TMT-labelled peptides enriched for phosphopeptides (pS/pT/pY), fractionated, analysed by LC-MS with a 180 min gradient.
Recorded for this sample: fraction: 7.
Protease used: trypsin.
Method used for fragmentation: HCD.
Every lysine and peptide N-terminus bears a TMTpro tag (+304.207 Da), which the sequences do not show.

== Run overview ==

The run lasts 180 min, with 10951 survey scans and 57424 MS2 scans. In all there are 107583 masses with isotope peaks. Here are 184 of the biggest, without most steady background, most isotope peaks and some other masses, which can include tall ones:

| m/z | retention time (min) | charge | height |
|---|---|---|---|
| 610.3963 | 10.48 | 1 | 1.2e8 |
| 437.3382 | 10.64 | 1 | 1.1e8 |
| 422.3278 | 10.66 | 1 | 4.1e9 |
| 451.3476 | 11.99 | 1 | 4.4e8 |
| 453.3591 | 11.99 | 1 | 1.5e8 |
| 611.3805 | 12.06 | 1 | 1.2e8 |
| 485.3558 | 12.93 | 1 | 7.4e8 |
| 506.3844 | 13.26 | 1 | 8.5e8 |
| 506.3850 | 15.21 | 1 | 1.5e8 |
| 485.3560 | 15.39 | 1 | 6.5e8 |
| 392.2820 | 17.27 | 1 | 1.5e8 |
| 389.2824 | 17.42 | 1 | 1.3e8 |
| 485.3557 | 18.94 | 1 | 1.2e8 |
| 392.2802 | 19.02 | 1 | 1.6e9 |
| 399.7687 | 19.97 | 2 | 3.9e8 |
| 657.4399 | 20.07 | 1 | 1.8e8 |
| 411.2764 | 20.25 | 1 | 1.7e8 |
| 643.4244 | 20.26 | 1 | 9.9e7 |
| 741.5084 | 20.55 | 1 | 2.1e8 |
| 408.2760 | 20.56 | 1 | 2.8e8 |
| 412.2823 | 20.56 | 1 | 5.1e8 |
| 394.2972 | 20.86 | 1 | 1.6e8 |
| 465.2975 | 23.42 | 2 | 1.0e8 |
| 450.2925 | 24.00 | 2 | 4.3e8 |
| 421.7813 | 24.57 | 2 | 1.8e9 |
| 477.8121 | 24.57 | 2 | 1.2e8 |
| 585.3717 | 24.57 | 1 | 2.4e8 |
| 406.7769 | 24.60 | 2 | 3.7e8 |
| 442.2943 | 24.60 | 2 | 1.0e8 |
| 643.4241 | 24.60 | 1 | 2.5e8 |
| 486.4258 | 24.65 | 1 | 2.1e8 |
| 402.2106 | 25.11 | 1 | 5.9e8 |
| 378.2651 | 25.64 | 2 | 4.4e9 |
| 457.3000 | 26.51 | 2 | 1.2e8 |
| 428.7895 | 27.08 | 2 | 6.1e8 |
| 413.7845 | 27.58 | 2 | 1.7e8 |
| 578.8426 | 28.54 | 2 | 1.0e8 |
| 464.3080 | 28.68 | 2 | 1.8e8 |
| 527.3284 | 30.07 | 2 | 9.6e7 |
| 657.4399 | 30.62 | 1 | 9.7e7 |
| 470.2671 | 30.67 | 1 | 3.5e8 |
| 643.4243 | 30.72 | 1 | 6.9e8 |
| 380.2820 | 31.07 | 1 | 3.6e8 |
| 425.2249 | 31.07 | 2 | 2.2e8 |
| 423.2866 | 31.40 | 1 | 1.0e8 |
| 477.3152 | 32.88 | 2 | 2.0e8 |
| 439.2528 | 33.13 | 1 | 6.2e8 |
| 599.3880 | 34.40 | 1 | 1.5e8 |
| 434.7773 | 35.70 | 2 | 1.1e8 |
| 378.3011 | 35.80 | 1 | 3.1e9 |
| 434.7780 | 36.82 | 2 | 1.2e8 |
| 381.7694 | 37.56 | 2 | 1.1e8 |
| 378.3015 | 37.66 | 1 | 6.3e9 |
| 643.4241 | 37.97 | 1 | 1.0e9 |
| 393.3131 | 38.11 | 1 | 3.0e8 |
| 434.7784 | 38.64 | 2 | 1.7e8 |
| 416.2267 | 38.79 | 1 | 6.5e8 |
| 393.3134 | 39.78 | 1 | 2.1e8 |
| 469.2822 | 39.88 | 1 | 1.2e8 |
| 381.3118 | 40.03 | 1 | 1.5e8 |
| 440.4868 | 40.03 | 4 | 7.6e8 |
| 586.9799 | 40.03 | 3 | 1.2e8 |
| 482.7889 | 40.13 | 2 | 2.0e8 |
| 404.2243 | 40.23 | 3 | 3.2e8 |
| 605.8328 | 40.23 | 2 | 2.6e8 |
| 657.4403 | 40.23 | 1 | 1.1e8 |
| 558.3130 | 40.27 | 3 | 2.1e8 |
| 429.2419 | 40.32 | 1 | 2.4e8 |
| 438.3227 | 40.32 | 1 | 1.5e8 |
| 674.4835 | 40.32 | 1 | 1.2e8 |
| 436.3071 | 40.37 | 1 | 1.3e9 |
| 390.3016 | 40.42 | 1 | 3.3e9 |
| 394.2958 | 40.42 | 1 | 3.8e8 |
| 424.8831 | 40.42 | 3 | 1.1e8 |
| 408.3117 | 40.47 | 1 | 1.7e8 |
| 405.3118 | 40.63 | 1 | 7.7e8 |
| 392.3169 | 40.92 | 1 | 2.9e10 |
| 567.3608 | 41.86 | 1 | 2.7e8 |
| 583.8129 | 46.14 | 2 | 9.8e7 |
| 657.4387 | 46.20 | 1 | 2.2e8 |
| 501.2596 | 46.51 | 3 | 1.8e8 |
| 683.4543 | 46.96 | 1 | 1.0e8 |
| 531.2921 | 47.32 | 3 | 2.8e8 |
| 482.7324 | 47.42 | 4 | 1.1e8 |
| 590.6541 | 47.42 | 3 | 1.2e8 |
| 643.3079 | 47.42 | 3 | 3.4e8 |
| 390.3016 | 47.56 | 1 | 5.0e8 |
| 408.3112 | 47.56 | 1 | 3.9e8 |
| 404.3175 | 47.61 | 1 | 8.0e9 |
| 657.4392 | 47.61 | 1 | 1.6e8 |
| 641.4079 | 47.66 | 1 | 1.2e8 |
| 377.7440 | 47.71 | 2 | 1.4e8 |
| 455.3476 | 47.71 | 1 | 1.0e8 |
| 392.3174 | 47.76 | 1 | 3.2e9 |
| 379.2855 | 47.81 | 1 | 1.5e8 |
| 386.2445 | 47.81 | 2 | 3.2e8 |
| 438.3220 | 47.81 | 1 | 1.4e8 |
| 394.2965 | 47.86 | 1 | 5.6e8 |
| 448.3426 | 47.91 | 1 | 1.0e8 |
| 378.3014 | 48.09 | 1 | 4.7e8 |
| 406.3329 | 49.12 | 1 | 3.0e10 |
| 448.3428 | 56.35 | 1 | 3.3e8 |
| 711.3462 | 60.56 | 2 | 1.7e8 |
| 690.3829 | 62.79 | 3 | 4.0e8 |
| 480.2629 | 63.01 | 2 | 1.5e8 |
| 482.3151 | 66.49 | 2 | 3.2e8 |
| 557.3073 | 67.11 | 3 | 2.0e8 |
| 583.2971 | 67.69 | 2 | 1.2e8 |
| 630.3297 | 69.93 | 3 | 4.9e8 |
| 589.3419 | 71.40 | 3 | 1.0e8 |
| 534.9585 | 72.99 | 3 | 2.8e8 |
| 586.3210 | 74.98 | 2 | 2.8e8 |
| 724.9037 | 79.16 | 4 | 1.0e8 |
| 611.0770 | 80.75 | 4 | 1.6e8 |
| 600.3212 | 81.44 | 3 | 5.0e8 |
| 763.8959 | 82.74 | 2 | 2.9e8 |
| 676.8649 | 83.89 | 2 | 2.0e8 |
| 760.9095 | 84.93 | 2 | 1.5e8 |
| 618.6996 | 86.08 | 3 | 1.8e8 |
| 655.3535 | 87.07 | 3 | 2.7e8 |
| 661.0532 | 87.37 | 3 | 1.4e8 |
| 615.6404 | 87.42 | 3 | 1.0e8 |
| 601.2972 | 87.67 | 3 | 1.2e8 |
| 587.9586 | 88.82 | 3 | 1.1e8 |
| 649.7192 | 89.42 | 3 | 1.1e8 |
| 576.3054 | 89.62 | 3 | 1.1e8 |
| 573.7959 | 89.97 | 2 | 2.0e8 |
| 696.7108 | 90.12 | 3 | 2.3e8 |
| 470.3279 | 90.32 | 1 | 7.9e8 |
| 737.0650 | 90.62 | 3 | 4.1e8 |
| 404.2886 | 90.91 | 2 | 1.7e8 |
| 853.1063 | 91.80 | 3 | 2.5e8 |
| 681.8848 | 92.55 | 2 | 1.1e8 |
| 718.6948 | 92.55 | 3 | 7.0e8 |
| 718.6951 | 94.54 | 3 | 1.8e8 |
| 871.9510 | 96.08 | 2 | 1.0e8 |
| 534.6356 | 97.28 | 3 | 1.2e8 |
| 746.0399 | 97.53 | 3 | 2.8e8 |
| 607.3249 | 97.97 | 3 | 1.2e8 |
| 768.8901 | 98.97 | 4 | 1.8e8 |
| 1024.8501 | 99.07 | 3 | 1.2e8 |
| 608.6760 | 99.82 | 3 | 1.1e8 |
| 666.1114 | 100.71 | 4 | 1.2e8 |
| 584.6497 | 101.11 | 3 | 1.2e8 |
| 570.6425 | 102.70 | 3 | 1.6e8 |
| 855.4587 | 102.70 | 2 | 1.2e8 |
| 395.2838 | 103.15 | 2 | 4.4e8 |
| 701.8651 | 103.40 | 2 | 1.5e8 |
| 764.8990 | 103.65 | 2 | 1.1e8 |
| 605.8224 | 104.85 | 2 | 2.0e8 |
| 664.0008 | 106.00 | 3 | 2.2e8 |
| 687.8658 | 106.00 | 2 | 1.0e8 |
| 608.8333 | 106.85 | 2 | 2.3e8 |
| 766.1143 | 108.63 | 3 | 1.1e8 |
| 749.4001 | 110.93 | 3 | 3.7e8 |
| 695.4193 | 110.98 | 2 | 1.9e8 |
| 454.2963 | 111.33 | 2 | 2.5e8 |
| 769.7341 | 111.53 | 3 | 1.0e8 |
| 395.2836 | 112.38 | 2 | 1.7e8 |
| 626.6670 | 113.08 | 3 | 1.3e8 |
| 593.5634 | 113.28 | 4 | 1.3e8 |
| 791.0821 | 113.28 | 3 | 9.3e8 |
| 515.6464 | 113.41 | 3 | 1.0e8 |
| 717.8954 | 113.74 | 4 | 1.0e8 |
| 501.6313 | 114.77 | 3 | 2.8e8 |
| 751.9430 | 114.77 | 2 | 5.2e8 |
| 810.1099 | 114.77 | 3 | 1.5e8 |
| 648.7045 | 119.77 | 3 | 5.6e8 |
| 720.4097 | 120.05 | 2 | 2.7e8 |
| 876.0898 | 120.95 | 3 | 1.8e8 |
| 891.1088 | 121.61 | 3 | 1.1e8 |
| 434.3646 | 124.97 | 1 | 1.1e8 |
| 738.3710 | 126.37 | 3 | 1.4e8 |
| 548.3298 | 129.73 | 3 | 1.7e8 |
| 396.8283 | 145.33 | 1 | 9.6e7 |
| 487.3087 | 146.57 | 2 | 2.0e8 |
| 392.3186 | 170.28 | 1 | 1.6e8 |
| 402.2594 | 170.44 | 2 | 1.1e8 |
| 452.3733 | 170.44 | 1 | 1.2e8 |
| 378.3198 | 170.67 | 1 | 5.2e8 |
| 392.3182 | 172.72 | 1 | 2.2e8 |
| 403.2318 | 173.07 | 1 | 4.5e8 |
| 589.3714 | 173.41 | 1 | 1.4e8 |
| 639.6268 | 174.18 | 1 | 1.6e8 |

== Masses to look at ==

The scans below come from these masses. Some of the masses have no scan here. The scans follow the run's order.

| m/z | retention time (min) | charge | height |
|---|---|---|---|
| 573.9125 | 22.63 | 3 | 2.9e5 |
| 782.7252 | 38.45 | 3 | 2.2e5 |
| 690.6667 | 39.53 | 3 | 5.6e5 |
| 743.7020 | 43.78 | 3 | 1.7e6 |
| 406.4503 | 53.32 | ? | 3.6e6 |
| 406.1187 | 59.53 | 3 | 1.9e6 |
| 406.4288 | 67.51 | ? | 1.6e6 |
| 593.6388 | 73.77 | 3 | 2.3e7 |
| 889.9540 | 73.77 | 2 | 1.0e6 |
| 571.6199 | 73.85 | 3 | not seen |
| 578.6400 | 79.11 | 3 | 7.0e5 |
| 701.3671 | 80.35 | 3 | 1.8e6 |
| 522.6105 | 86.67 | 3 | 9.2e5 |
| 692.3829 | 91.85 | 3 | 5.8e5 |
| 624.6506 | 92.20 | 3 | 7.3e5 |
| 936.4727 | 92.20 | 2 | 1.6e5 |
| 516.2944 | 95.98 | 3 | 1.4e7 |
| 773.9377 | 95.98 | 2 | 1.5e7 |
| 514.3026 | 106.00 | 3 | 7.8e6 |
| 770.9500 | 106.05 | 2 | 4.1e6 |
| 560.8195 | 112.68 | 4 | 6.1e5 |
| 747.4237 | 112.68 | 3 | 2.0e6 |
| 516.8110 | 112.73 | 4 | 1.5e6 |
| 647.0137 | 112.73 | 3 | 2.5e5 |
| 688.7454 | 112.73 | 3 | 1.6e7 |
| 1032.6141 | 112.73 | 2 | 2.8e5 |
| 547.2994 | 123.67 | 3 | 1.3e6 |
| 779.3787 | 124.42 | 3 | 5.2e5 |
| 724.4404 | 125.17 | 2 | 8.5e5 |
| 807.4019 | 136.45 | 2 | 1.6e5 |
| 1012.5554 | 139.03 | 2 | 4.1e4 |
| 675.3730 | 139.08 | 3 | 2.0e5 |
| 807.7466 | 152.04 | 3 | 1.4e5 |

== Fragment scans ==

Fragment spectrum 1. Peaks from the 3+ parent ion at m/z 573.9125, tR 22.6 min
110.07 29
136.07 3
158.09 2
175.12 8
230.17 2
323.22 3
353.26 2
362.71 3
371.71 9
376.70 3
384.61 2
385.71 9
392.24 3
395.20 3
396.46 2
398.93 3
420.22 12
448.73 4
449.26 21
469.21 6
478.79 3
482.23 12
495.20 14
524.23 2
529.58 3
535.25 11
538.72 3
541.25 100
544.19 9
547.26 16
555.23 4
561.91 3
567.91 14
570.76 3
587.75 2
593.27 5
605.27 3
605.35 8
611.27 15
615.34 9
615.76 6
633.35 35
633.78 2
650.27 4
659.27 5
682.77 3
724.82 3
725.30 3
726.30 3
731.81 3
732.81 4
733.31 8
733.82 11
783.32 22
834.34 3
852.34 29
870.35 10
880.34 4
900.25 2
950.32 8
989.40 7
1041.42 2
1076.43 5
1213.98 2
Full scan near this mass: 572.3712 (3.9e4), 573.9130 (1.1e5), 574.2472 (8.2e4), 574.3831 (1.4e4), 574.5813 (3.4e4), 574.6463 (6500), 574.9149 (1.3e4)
Interpretation: SGPSHS[Phospho]GDESGYR - 99%
Fragment annotation:
110.07,imm(H)
136.07,imm(Y)
158.09,y1-17
175.12,y1
376.70,b5-18^2
385.71,b5^2
392.24,b1
395.20,y3
420.22,b6-98^2
448.73,b7-98^2
449.26,b2
469.21,b6^2
482.23,y4
495.20,y9-98^2
538.72,y10-98^2
541.25,p-98^3
544.19,y9^2
555.23,b8^2
567.91,p-18^3
570.76,b9-98^2
593.27,y5-18
605.35,a4
611.27,y5
615.34,b4-18
615.76,y12-98^2
633.35,b4
682.77,b11-18^2
726.30,y6
783.32,y7
852.34,y8-98
950.32,y8
989.40,y9-98
1076.43,y10-98

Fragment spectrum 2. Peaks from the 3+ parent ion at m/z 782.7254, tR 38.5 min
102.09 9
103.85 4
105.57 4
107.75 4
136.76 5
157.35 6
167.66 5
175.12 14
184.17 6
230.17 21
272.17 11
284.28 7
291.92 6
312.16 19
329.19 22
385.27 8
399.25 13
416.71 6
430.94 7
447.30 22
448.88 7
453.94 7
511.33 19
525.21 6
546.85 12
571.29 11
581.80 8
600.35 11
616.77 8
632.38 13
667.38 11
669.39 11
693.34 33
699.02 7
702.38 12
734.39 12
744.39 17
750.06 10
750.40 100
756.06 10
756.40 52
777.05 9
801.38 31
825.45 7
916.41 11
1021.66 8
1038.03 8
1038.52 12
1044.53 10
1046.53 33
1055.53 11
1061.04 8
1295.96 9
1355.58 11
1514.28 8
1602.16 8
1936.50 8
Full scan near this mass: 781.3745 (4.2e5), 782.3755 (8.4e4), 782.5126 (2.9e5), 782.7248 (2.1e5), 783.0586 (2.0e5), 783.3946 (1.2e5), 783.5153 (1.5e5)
Interpretation: KGVQAGNS[Phospho]DTEGGQPGR - 99%
Fragment annotation:
175.12,y1
312.16,y3-17
329.19,y3
447.30,b3^2
511.33,b4^2
546.85,b5^2
571.29,y6
632.38,b7^2
750.06,p-98^3
777.05,p-17^3
801.38,y8
916.41,y9
1021.66,b4
1355.58,y14-98

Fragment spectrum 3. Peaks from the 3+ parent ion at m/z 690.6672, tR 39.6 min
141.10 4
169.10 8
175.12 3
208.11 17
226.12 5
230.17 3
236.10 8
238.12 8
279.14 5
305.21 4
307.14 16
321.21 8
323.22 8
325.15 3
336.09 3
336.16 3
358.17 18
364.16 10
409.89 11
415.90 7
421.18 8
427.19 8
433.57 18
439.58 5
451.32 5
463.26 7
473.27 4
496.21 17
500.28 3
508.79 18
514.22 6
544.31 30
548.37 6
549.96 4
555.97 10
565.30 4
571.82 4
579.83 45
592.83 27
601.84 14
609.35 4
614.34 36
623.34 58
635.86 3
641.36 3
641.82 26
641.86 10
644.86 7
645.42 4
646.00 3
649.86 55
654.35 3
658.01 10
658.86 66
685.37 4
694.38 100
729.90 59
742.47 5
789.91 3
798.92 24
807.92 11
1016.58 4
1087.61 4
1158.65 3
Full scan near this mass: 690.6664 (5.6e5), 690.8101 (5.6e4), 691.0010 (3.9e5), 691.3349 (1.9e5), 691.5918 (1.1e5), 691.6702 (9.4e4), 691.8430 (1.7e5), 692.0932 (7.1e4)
Interpretation: RPAASSAAAASAAASS[Phospho]PAGGG - 90%; else RPAASSAAAASAAAS[Phospho]SPAGGG - 10%
The doubt is over which residue is modified.
Fragment annotation (first sequence):
141.10,int(PA-28)
169.10,int(PA)
226.12,int(PAG)
305.21,cleaved tag
336.09,int(S[Phospho]PA)
358.17,y5
427.19,y6-98
473.27,b7^2
500.28,b8-17^2
508.79,b8^2
514.22,y7-98
544.31,b9^2
579.83,b10^2
614.34,b11-18^2
623.34,b11^2
649.86,b12-18^2
658.86,b12^2
685.37,b13-18^2
694.38,b13^2
729.90,b14^2
807.92,b16-98^2
1016.58,b8
1087.61,b9
1158.65,b10

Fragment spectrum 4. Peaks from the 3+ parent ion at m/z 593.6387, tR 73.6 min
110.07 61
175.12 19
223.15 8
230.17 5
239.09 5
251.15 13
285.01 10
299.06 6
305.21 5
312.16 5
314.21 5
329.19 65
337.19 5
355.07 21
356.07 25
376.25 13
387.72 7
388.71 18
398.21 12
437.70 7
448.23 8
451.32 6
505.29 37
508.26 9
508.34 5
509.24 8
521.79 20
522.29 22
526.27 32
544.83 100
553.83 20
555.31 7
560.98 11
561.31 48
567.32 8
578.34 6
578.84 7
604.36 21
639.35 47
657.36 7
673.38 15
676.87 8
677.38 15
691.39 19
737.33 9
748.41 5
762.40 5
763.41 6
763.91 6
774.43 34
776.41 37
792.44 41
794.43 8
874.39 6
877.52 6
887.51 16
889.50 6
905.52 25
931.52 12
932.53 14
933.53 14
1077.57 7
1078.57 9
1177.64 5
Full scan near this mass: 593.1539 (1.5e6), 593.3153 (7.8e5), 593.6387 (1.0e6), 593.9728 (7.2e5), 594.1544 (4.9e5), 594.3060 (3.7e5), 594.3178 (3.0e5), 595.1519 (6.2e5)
Interpretation: AEVSTIHLQS[Phospho]PGR - 99%
Fragment annotation:
110.07,imm(H)
175.12,y1
223.15,int(IH-28)
251.15,int(IH)
305.21,cleaved tag
312.16,y3-17
329.19,y3
376.25,b1
388.71,y7-98^2
398.21,y4-98
437.70,y7^2
505.29,b2
521.79,b7^2
522.29,b7^2 M+1
526.27,y5-98
560.98,p-98^3
578.34,b8^2
578.84,b8^2 M+1
604.36,b3
639.35,y6-98
673.38,b4-18
676.87,b10-98^2
691.39,b4
737.33,y6
774.43,b5-18
776.41,y7-98
792.44,b5
874.39,y7
877.52,a6
887.51,b6-18
889.50,y8-98
905.52,b6
1077.57,y10-98
1078.57,y10-98 M+1

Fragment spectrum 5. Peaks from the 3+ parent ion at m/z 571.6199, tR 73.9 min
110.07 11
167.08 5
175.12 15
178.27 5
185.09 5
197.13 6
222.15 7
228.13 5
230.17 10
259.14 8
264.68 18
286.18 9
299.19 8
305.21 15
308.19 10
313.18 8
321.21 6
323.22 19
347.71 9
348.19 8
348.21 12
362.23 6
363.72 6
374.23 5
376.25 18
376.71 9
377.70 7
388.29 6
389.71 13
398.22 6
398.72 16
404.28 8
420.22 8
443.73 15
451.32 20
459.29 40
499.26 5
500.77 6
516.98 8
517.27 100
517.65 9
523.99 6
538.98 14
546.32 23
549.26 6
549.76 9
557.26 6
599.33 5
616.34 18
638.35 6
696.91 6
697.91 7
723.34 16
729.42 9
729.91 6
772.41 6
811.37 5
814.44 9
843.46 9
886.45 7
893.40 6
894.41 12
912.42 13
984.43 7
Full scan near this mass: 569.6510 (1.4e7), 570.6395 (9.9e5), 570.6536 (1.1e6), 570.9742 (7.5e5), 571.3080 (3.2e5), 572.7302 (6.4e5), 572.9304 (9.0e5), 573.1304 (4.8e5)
Interpretation: AT[Phospho]PSENLVPSSAR - 99%
Fragment annotation:
175.12,y1
259.14,y5^2
305.21,cleaved tag
376.25,b1
420.22,y4
459.29,b2-98
499.26,y5-18
517.27,y5
557.26,b2
616.34,y6
723.34,b4-18
729.42,y7
772.41,b5-98
843.46,y8
886.45,b6-98
984.43,b6

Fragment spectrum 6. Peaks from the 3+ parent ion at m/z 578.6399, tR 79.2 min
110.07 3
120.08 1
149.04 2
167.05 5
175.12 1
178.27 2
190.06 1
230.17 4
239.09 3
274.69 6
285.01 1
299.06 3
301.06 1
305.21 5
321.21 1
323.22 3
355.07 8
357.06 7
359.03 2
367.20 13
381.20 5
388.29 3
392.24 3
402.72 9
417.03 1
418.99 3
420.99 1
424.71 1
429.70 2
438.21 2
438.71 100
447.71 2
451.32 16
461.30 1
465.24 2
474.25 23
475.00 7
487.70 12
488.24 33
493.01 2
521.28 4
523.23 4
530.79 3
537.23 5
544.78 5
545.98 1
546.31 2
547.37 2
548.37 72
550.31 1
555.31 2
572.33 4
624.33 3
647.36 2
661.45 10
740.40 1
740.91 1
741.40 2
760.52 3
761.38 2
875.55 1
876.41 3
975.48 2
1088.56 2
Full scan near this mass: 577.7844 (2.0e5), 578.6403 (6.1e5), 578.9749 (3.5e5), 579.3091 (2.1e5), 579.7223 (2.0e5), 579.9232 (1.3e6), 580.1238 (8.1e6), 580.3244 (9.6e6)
Interpretation: SYS[Phospho]HDVLPK - 99%
Fragment annotation:
110.07,imm(H)
274.69,y2^2
305.21,cleaved tag
381.20,b4-98^2
392.24,b1
438.71,b5-98^2
451.32,y1
465.24,int(HDVL)
487.70,b5^2
488.24,b6-98^2
537.23,b6^2
544.78,b7-98^2
545.98,p-98^3
546.31,p-98^3 M+1
548.37,y2
555.31,b2
624.33,b3-98
661.45,y3
760.52,y4
761.38,b4-98
875.55,y5
876.41,b5-98
975.48,b6-98
1088.56,b7-98

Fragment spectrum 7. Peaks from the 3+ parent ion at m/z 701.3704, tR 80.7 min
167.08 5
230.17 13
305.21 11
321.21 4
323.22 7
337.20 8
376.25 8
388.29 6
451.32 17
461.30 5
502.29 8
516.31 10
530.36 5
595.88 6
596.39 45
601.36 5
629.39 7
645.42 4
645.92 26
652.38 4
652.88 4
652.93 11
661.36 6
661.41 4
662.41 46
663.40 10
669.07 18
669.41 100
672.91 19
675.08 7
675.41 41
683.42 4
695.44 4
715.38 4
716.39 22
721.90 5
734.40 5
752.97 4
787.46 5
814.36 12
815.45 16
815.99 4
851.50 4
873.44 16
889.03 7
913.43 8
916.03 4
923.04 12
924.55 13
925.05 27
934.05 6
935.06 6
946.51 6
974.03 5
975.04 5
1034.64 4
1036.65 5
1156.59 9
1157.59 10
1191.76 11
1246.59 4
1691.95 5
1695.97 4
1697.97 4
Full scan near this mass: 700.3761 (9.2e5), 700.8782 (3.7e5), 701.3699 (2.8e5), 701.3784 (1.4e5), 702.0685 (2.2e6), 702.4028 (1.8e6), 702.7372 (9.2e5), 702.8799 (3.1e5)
Interpretation: GPGLSTEPSVPDAQVSTR - 55%
Fragment annotation:
305.21,cleaved tag
516.31,b3
629.39,b4
661.36,y6
873.44,y8
946.51,b7
1156.59,y11
1157.59,y11 M+1

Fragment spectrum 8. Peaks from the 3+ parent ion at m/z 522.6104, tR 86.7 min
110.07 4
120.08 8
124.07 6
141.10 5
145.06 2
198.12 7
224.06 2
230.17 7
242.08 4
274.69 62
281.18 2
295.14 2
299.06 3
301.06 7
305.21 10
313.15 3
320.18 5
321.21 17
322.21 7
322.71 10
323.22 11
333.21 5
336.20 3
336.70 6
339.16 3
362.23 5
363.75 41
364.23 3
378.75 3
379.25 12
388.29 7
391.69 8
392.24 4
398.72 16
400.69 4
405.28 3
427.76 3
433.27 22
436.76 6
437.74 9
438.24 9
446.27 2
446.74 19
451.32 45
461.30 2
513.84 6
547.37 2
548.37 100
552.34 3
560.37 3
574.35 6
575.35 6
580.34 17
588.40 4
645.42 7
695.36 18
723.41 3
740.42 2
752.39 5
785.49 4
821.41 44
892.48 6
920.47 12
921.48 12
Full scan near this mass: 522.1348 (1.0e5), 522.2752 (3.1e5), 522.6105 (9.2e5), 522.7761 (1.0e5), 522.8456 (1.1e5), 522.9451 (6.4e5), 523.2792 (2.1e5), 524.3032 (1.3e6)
Interpretation: GAFDGS[Phospho]VPK - 99%
Fragment annotation:
120.08,imm(F)
274.69,y2^2
305.21,cleaved tag
362.23,b1
398.72,y4-18^2
405.28,a2
433.27,b2
451.32,y1
548.37,y2
552.34,a3
580.34,b3
695.36,b4
752.39,b5
821.41,b6-98
920.47,b7-98
921.48,b7-98 M+1

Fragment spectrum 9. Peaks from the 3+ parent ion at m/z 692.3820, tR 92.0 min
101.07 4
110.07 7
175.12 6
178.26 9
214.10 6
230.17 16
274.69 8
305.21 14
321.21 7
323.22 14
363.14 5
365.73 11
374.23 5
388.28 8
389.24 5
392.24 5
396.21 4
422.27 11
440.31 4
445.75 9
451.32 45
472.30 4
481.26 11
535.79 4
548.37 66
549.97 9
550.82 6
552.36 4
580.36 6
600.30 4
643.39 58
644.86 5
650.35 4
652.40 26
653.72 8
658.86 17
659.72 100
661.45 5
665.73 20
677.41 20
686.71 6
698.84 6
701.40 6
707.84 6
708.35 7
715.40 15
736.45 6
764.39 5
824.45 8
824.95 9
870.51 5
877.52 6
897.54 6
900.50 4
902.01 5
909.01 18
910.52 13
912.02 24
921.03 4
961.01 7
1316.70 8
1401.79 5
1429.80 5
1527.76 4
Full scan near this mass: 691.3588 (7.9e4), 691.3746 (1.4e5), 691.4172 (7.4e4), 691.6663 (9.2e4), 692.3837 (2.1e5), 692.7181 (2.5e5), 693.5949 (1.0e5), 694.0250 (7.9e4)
Interpretation: no reliable match

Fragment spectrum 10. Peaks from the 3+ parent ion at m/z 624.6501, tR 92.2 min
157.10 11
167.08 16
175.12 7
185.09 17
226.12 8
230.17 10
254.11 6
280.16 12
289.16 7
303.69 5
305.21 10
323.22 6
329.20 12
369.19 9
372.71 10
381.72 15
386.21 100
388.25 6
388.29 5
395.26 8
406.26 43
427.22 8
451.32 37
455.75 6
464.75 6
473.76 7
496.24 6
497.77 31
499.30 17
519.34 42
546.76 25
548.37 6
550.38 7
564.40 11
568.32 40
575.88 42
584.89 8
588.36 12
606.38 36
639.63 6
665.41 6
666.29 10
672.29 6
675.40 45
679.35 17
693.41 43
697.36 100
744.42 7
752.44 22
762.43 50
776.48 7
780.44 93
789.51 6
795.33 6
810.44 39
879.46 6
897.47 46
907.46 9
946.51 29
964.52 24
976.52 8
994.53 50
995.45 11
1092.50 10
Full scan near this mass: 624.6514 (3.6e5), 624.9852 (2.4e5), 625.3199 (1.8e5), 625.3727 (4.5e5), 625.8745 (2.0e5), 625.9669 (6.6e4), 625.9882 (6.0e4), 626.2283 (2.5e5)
Interpretation: TISSSPSIES[Phospho]LPGGR - 99%
Fragment annotation:
157.10,int(SP-28)
167.08,int(SP-18)
175.12,y1
185.09,int(SP)
289.16,y3
305.21,cleaved tag
369.19,y4-17
386.21,y4
406.26,b1
427.22,int(PSIE)
497.77,y10-98^2
499.30,y5
519.34,b2
546.76,y10^2
568.32,y6-98
588.36,b3-18
606.38,b3
665.41,a4
666.29,y6
675.40,b4-18
693.41,b4
697.36,y7-98
752.44,a5
762.43,b5-18
780.44,b5
795.33,y7
810.44,y8-98
897.47,y9-98
946.51,b7-18
964.52,b7
994.53,y10-98
995.45,y9
1092.50,y10

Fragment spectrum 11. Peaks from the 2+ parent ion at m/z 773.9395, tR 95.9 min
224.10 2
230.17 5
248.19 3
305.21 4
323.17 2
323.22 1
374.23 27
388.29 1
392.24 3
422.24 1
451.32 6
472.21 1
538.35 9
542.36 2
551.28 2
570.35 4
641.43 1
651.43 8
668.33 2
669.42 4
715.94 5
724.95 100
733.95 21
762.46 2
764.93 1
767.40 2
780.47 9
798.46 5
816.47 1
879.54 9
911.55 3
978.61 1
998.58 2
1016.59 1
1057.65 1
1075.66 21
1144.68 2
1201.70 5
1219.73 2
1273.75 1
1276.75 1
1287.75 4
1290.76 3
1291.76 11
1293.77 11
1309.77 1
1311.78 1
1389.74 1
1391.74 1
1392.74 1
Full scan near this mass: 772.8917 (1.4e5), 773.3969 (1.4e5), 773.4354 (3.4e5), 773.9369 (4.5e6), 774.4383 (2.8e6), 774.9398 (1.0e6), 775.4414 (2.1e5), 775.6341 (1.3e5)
Interpretation: S[Phospho]PVVELSK - 99%
Fragment annotation:
305.21,cleaved tag
451.32,y1
472.21,b1
538.35,y2
570.35,b3-98
651.43,y3
668.33,b3
669.42,b4-98
724.95,p-98^2
762.46,y4-18
764.93,p-18^2
767.40,b4
780.47,y4
798.46,b5-98
879.54,y5
911.55,b6-98
978.61,y6
998.58,b7-98
1057.65,y7-18
1075.66,y7

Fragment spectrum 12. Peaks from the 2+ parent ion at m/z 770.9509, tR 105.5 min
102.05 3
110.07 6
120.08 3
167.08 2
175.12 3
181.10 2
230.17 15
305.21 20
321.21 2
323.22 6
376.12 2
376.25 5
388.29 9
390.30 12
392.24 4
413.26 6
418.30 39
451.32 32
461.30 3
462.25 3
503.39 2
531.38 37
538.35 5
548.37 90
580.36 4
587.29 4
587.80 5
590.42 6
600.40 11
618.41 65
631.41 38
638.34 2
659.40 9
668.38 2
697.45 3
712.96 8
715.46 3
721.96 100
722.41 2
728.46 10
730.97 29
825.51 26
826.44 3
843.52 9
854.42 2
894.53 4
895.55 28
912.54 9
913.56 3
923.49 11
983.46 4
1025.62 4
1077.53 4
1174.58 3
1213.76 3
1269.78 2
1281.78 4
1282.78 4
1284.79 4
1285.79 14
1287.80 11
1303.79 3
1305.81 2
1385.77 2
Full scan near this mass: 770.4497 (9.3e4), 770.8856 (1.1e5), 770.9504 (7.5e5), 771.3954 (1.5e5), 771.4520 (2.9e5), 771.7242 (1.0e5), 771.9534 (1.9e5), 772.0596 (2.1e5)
Interpretation: LLSPPT[Phospho]PK - 99%
Fragment annotation:
305.21,cleaved tag
376.12,int(PPT[Phospho])
390.30,a1
413.26,y5-98^2
418.30,b1
451.32,y1
462.25,y5^2
503.39,a2
531.38,b2
548.37,y2
590.42,a3
600.40,b3-18
618.41,b3
631.41,y3-98
697.45,b4-18
715.46,b4
721.96,p-98^2
728.46,y4-98
825.51,y5-98
826.44,y4
895.55,b6-98
912.54,y6-98
923.49,y5
1025.62,y7-98

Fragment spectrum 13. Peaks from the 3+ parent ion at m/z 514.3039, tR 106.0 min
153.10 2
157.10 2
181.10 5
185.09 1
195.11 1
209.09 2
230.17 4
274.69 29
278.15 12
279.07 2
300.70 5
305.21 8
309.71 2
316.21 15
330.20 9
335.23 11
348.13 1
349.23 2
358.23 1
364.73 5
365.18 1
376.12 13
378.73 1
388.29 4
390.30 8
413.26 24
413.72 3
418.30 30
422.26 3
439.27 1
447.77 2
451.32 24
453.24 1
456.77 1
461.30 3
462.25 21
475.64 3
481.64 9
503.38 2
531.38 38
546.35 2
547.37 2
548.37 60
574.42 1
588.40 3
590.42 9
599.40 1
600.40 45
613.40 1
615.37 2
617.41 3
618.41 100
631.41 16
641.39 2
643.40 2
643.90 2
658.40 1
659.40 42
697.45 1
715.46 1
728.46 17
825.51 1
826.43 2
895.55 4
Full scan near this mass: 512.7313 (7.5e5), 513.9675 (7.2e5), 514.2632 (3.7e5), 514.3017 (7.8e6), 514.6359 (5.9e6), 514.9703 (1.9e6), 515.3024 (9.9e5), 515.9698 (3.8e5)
The same neutral mass as scan 12, in a different charge state and at about the same time. The peaks in common include that scan's b1, b2, b3, b4, y1, y2, y4 and y5^2.
Interpretation: LLSPPT[Phospho]PK - 99%
Fragment annotation:
157.10,int(SP-28)
185.09,int(SP)
195.11,int(PP)
274.69,y2^2
279.07,int(PT[Phospho])
305.21,cleaved tag
316.21,y3-98^2
364.73,y4-98^2
376.12,int(PPT[Phospho])
390.30,a1
413.26,y5-98^2
413.72,y4^2
418.30,b1
451.32,y1
453.24,y5-18^2
456.77,y6-98^2
462.25,y5^2
481.64,p-98^3
503.38,a2
531.38,b2
548.37,y2
590.42,a3
600.40,b3-18
618.41,b3
631.41,y3-98
697.45,b4-18
715.46,b4
728.46,y4-98
825.51,y5-98
826.43,y4
895.55,b6-98

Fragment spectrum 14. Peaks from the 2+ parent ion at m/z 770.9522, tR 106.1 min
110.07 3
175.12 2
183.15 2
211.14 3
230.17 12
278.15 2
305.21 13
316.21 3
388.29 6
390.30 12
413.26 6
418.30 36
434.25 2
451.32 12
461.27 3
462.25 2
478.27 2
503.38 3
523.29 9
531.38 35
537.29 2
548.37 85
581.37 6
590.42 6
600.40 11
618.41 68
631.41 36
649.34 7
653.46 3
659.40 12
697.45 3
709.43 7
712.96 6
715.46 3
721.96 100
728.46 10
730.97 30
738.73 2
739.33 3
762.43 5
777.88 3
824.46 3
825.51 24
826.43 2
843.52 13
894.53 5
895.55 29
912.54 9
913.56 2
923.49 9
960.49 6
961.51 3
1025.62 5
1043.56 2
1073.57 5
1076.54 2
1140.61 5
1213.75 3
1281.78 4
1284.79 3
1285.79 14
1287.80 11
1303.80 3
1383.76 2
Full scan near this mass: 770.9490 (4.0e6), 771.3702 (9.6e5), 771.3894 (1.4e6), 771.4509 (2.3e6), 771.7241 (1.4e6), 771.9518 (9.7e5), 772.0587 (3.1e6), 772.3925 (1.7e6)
Same neutral mass as scan 13, in a different charge state and at about the same time. Shared peaks include scan 13's b1, b2, b3, b4, y1, y2, y4 and y5^2.
Interpretation: LLSPPT[Phospho]PK - 99%
Fragment annotation:
305.21,cleaved tag
390.30,a1
413.26,y5-98^2
418.30,b1
451.32,y1
462.25,y5^2
503.38,a2
531.38,b2
548.37,y2
590.42,a3
600.40,b3-18
618.41,b3
631.41,y3-98
697.45,b4-18
715.46,b4
721.96,p-98^2
728.46,y4-98
825.51,y5-98
826.43,y4
895.55,b6-98
912.54,y6-98
923.49,y5
1025.62,y7-98

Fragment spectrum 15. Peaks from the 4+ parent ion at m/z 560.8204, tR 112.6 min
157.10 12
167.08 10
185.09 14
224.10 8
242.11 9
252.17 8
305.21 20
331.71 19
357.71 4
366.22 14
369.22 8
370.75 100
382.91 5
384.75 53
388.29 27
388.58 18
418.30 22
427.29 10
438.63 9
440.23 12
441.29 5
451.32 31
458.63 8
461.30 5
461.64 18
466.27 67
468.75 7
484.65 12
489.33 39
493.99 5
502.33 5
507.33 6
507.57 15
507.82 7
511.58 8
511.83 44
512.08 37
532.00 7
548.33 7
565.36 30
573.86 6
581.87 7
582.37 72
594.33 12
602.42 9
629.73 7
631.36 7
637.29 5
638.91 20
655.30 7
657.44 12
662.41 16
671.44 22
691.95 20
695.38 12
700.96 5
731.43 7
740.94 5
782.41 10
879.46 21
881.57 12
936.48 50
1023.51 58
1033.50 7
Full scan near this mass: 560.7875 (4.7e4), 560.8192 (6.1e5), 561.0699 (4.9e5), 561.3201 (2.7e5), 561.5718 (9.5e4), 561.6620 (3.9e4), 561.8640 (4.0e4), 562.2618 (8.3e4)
Interpretation: IAIS[Phospho]PLKS[Phospho]PNK - 95%
Fragment annotation:
305.21,cleaved tag
331.71,y3^2
366.22,y4-98^2
418.30,b1
451.32,y1
489.33,b2
548.33,y2-17
565.36,y2
582.37,y5-98^2
602.42,b3
631.36,y5^2
638.91,y6-98^2
657.44,b7-98^2
662.41,y3
671.44,b4-98
731.43,y4-98
740.94,b8-98^2
881.57,b6-98

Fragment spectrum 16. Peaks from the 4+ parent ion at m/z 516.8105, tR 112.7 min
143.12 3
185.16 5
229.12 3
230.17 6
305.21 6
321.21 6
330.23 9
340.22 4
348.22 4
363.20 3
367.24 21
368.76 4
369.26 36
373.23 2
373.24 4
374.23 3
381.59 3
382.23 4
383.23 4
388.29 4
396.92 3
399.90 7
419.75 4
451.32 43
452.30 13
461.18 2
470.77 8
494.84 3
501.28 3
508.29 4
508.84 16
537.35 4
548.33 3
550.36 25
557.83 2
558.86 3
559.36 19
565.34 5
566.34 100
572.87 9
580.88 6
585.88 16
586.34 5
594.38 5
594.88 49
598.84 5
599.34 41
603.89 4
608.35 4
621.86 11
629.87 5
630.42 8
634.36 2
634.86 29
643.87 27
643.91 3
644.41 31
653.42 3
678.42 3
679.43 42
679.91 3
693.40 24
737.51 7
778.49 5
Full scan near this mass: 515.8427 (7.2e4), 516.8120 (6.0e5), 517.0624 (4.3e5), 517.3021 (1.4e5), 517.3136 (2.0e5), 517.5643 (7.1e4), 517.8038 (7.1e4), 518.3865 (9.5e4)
Interpretation: KPS[Phospho]LTAVIDK - 98%
Fragment annotation:
229.12,int(ID)
305.21,cleaved tag
340.22,y3^2
369.26,b1^2
451.32,y1
452.30,b3-98^2
501.28,b3^2
508.84,b4-98^2
548.33,y2-18
557.83,b4^2
559.36,b5-98^2
566.34,y2
594.88,b6-98^2
599.34,b5-18^2
608.35,b5^2
634.86,b6-18^2
643.87,b6^2
644.41,b7-98^2
679.43,y3
693.40,b7^2
737.51,b1
778.49,y4

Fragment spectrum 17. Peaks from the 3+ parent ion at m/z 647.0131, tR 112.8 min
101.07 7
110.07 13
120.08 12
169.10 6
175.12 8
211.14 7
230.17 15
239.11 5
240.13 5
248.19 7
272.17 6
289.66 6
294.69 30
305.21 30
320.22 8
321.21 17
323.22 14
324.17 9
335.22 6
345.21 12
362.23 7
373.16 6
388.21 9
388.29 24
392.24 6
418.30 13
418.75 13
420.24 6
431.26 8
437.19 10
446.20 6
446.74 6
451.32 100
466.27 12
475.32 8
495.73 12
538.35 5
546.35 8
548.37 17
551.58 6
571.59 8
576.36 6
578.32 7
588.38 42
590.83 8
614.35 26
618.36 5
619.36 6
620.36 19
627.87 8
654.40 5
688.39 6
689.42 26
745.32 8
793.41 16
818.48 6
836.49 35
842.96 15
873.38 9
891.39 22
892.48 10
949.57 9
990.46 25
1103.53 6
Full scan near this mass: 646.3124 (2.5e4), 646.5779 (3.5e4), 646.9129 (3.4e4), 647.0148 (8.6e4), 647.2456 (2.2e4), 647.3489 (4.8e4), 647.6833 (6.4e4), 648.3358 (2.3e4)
Interpretation: GS[Phospho]FSQVIFTHK - 98%
Fragment annotation:
101.07,imm(Q)
110.07,imm(H)
120.08,imm(F)
239.11,int(TH)
294.69,y2^2
305.21,cleaved tag
345.21,y3^2
362.23,b1
418.75,y4^2
431.26,b2-98
451.32,y1
578.32,b3-98
588.38,y2
614.35,p-98^3
689.42,y3
745.32,b4-18
793.41,b5-98
818.48,y4-18
836.49,y4
873.38,b5-18
891.39,b5
892.48,b6-98
949.57,y5
990.46,b6
1103.53,b7

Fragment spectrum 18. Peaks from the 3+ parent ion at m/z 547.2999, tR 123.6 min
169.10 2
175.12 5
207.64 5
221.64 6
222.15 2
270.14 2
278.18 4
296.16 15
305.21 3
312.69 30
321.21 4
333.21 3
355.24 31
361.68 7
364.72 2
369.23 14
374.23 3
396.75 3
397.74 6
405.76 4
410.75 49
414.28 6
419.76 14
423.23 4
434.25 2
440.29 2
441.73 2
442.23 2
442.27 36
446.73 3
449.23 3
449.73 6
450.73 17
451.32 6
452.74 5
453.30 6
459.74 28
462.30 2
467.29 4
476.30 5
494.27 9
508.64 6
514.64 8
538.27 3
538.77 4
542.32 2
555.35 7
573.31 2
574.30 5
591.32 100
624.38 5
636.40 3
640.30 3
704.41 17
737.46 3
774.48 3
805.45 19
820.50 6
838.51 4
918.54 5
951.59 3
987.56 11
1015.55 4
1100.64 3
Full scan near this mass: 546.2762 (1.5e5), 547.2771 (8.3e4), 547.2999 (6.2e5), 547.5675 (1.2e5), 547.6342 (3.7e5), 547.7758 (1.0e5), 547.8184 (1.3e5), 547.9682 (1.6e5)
Interpretation: HIS[Phospho]LTLPATFR - 99%
Fragment annotation:
169.10,int(PA)
175.12,y1
221.64,b1^2
270.14,int(PAT)
278.18,b2^2
296.16,y5^2
305.21,cleaved tag
312.69,b3-98^2
361.68,b3^2
369.23,b4-98^2
414.28,a1
419.76,b5-98^2
423.23,y3
442.27,b1
459.74,b5-18^2
476.30,b6-98^2
494.27,y4
514.64,p-98^3
555.35,b2
573.31,y5-18
574.30,y5-17
591.32,y5
624.38,b3-98
704.41,y6
737.46,b4-98
805.45,y7
838.51,b5-98
918.54,y8
951.59,b6-98
987.56,y9-98
1100.64,y10-98

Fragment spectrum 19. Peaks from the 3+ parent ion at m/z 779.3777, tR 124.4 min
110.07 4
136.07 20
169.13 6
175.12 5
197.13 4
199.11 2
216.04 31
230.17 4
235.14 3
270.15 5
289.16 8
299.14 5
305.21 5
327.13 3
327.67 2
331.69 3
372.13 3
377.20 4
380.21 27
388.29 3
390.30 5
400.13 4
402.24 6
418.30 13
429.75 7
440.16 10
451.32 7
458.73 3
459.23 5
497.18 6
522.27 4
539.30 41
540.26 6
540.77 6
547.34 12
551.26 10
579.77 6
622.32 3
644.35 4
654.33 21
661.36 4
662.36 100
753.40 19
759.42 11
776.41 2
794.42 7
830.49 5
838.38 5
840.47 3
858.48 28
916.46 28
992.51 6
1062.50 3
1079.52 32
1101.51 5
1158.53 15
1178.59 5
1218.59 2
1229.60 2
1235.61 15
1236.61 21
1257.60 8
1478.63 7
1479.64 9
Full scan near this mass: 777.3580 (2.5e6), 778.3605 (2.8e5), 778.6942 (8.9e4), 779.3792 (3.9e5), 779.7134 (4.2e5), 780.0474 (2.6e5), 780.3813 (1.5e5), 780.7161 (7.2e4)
Interpretation: IEDPVY[Phospho]GVYYVDHINR - 99%
Fragment annotation:
110.07,imm(H)
136.07,imm(Y)
169.13,int(PV-28)
175.12,y1
197.13,int(PV)
216.04,imm(Y(ph))
270.15,y4^2
289.16,y2
299.14,int(YY-28)
305.21,cleaved tag
327.13,int(YY)
327.67,y5^2
377.20,y6^2
390.30,a1
400.13,int(VY[Phospho]G)
402.24,y3
418.30,b1
440.16,int(PVY[Phospho])
458.73,y7^2
497.18,int(PVY[Phospho]G)
522.27,y4-17
539.30,y4
540.26,y8^2
540.77,y8^2 M+1
547.34,b2
644.35,b3-18
654.33,y5
662.36,b3
753.40,y6
759.42,b4
830.49,a5
840.47,b5-18
858.48,b5
916.46,y7
1062.50,y8-17
1079.52,y8
1101.51,b6
1158.53,b7
1178.59,y9
1218.59,y10-17
1229.60,a8
1235.61,y10
1236.61,y10 M+1
1257.60,b8
1478.63,y11
1479.64,y11 M+1

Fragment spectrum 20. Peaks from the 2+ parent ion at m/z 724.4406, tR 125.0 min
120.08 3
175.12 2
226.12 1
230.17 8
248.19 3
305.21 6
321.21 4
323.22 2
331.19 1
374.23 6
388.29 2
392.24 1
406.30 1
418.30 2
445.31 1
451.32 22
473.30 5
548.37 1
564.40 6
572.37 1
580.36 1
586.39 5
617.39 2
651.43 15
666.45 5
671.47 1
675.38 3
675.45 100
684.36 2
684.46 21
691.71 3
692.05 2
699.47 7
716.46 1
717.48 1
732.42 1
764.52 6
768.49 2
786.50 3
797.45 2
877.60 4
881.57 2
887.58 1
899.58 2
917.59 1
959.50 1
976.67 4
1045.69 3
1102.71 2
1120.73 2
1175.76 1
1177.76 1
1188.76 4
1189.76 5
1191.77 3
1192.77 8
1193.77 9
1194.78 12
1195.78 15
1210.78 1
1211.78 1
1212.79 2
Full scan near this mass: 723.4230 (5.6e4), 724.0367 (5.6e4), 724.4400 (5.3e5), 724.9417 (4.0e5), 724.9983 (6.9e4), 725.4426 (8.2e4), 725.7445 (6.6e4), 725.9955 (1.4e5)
Interpretation: S[Phospho]VIISIK - 50%; else S[Phospho]VLISLK - 50%
Leucine and isoleucine cannot be told apart here.
Fragment annotation (first sequence):
305.21,cleaved tag
451.32,y1
473.30,b2-98
564.40,y2
586.39,b3-98
651.43,y3
675.45,p-98^2
684.36,b3
699.47,b4-98
764.52,y4
786.50,b5-98
797.45,b4
877.60,y5
899.58,b6-98
976.67,y6

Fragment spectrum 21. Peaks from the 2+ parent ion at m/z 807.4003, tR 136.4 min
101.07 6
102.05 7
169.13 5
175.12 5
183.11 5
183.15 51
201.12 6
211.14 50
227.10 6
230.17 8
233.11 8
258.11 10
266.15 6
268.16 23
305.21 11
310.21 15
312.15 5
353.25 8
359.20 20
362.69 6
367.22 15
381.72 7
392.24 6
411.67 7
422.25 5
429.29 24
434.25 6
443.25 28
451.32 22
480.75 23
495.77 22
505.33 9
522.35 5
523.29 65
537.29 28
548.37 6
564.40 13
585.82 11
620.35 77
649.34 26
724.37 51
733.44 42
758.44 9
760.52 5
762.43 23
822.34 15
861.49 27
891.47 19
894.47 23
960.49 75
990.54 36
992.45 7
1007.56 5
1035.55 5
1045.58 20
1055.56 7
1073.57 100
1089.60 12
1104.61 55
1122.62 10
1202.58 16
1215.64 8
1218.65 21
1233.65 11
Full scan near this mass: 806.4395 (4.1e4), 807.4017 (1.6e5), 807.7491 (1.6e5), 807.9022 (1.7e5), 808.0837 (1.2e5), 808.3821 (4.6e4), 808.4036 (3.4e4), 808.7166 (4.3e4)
Interpretation: ETNLES[Phospho]LPLVD - 99%
Fragment annotation:
102.05,imm(E)
233.11,y2
305.21,cleaved tag
310.21,int(PLV)
434.25,b1
443.25,y4
649.34,b3
762.43,b4
891.47,b5
960.49,b6-98
1073.57,b7-98

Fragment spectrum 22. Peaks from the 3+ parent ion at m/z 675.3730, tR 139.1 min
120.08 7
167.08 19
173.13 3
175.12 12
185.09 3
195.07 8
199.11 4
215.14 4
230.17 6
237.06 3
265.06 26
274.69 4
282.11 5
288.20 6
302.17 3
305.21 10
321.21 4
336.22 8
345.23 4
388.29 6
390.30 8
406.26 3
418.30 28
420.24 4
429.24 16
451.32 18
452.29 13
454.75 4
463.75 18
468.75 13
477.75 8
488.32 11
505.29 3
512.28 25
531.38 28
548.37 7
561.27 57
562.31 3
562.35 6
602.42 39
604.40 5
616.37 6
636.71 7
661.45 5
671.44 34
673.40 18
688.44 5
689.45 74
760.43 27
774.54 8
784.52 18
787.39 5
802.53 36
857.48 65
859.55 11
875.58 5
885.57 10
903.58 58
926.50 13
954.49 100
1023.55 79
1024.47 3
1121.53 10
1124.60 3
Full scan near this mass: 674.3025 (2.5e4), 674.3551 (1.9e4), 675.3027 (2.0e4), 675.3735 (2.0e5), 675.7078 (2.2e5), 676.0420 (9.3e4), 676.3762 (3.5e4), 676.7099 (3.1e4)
Interpretation: LLASITPS[Phospho]PSGQSIIR - 99%
Fragment annotation:
167.08,int(PS-18)
175.12,y1
185.09,int(PS)
199.11,int(TP)
215.14,int(IT)
237.06,int(PS[Phospho]-28)
265.06,int(PS[Phospho])
288.20,y2
302.17,int(SIT)
305.21,cleaved tag
390.30,a1
418.30,b1
420.24,y8-18^2
429.24,y8^2
463.75,y9-98^2
488.32,y4
512.28,y10-98^2
531.38,b2
561.27,y10^2
602.42,b3
616.37,y5
661.45,a4
671.44,b4-18
673.40,y6
689.45,b4
760.43,y7
774.54,a5
784.52,b5-18
802.53,b5
857.48,y8
875.58,a6
885.57,b6-18
903.58,b6
926.50,y9-98
1023.55,y10-98
1024.47,y9
1121.53,y10
1124.60,y11-98

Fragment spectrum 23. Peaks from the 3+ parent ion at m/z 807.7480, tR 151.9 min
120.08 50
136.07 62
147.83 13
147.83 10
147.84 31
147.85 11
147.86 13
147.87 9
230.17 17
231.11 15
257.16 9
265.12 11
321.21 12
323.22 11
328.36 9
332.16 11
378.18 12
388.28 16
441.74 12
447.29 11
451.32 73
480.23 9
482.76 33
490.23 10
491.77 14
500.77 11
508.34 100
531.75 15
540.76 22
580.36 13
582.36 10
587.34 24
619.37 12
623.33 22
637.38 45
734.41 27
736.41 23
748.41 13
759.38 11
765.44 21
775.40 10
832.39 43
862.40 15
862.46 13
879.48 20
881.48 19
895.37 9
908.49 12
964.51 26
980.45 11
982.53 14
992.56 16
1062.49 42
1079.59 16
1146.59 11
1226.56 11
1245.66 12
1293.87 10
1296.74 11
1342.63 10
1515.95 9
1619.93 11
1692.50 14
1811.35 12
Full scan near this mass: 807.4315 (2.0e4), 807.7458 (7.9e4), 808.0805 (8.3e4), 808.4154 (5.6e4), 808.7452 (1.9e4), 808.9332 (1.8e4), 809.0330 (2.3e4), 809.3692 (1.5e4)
Interpretation: AAS[Phospho]AFFTYVSLNQEGK - 99%
Fragment annotation:
120.08,imm(F)
136.07,imm(Y)
265.12,int(TY)
447.29,b2
451.32,y1
508.34,y2
587.34,b4-98
619.37,y3-18
637.38,y3
734.41,b5-98
748.41,y4-17
765.44,y4
832.39,b5
862.46,y5-17
879.48,y5
881.48,b6-98
982.53,b7-98
992.56,y6
1062.49,b7-18
1079.59,y7
1342.63,b9

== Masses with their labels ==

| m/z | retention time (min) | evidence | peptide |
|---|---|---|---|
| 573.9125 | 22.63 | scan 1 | SGPSHS[Phospho]GDESGYR |
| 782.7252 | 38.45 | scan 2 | KGVQAGNS[Phospho]DTEGGQPGR |
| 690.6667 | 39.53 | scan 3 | RPAASSAAAASAAASS[Phospho]PAGGG (site uncertain) |
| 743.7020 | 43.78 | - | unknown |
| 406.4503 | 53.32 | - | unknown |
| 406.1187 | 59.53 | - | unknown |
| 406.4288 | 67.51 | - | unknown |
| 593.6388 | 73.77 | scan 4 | AEVSTIHLQS[Phospho]PGR |
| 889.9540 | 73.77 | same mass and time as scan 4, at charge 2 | AEVSTIHLQS[Phospho]PGR |
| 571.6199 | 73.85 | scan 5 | AT[Phospho]PSENLVPSSAR |
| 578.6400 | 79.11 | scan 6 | SYS[Phospho]HDVLPK |
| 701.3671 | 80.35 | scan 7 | GPGLSTEPSVPDAQVSTR (uncertain) |
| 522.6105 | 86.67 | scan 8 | GAFDGS[Phospho]VPK |
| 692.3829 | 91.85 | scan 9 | unknown |
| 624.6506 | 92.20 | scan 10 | TISSSPSIES[Phospho]LPGGR |
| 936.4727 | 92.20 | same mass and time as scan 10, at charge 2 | TISSSPSIES[Phospho]LPGGR |
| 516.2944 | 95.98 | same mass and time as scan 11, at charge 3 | S[Phospho]PVVELSK |
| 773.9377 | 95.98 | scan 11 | S[Phospho]PVVELSK |
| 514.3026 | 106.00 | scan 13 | LLSPPT[Phospho]PK |
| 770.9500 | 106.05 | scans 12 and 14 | LLSPPT[Phospho]PK |
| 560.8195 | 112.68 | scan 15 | IAIS[Phospho]PLKS[Phospho]PNK |
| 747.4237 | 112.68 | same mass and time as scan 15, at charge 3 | IAIS[Phospho]PLKS[Phospho]PNK |
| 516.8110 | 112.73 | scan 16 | KPS[Phospho]LTAVIDK |
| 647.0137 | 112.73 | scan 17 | GS[Phospho]FSQVIFTHK |
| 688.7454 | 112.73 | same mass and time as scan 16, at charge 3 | KPS[Phospho]LTAVIDK |
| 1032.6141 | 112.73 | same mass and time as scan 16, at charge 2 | KPS[Phospho]LTAVIDK |
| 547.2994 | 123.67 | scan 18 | HIS[Phospho]LTLPATFR |
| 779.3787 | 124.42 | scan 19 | IEDPVY[Phospho]GVYYVDHINR |
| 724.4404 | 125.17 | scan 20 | S[Phospho]VIISIK (I or L uncertain) |
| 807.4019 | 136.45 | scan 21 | ETNLES[Phospho]LPLVD |
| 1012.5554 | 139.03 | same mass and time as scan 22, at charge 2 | LLASITPS[Phospho]PSGQSIIR |
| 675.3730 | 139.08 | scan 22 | LLASITPS[Phospho]PSGQSIIR |
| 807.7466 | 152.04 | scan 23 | AAS[Phospho]AFFTYVSLNQEGK |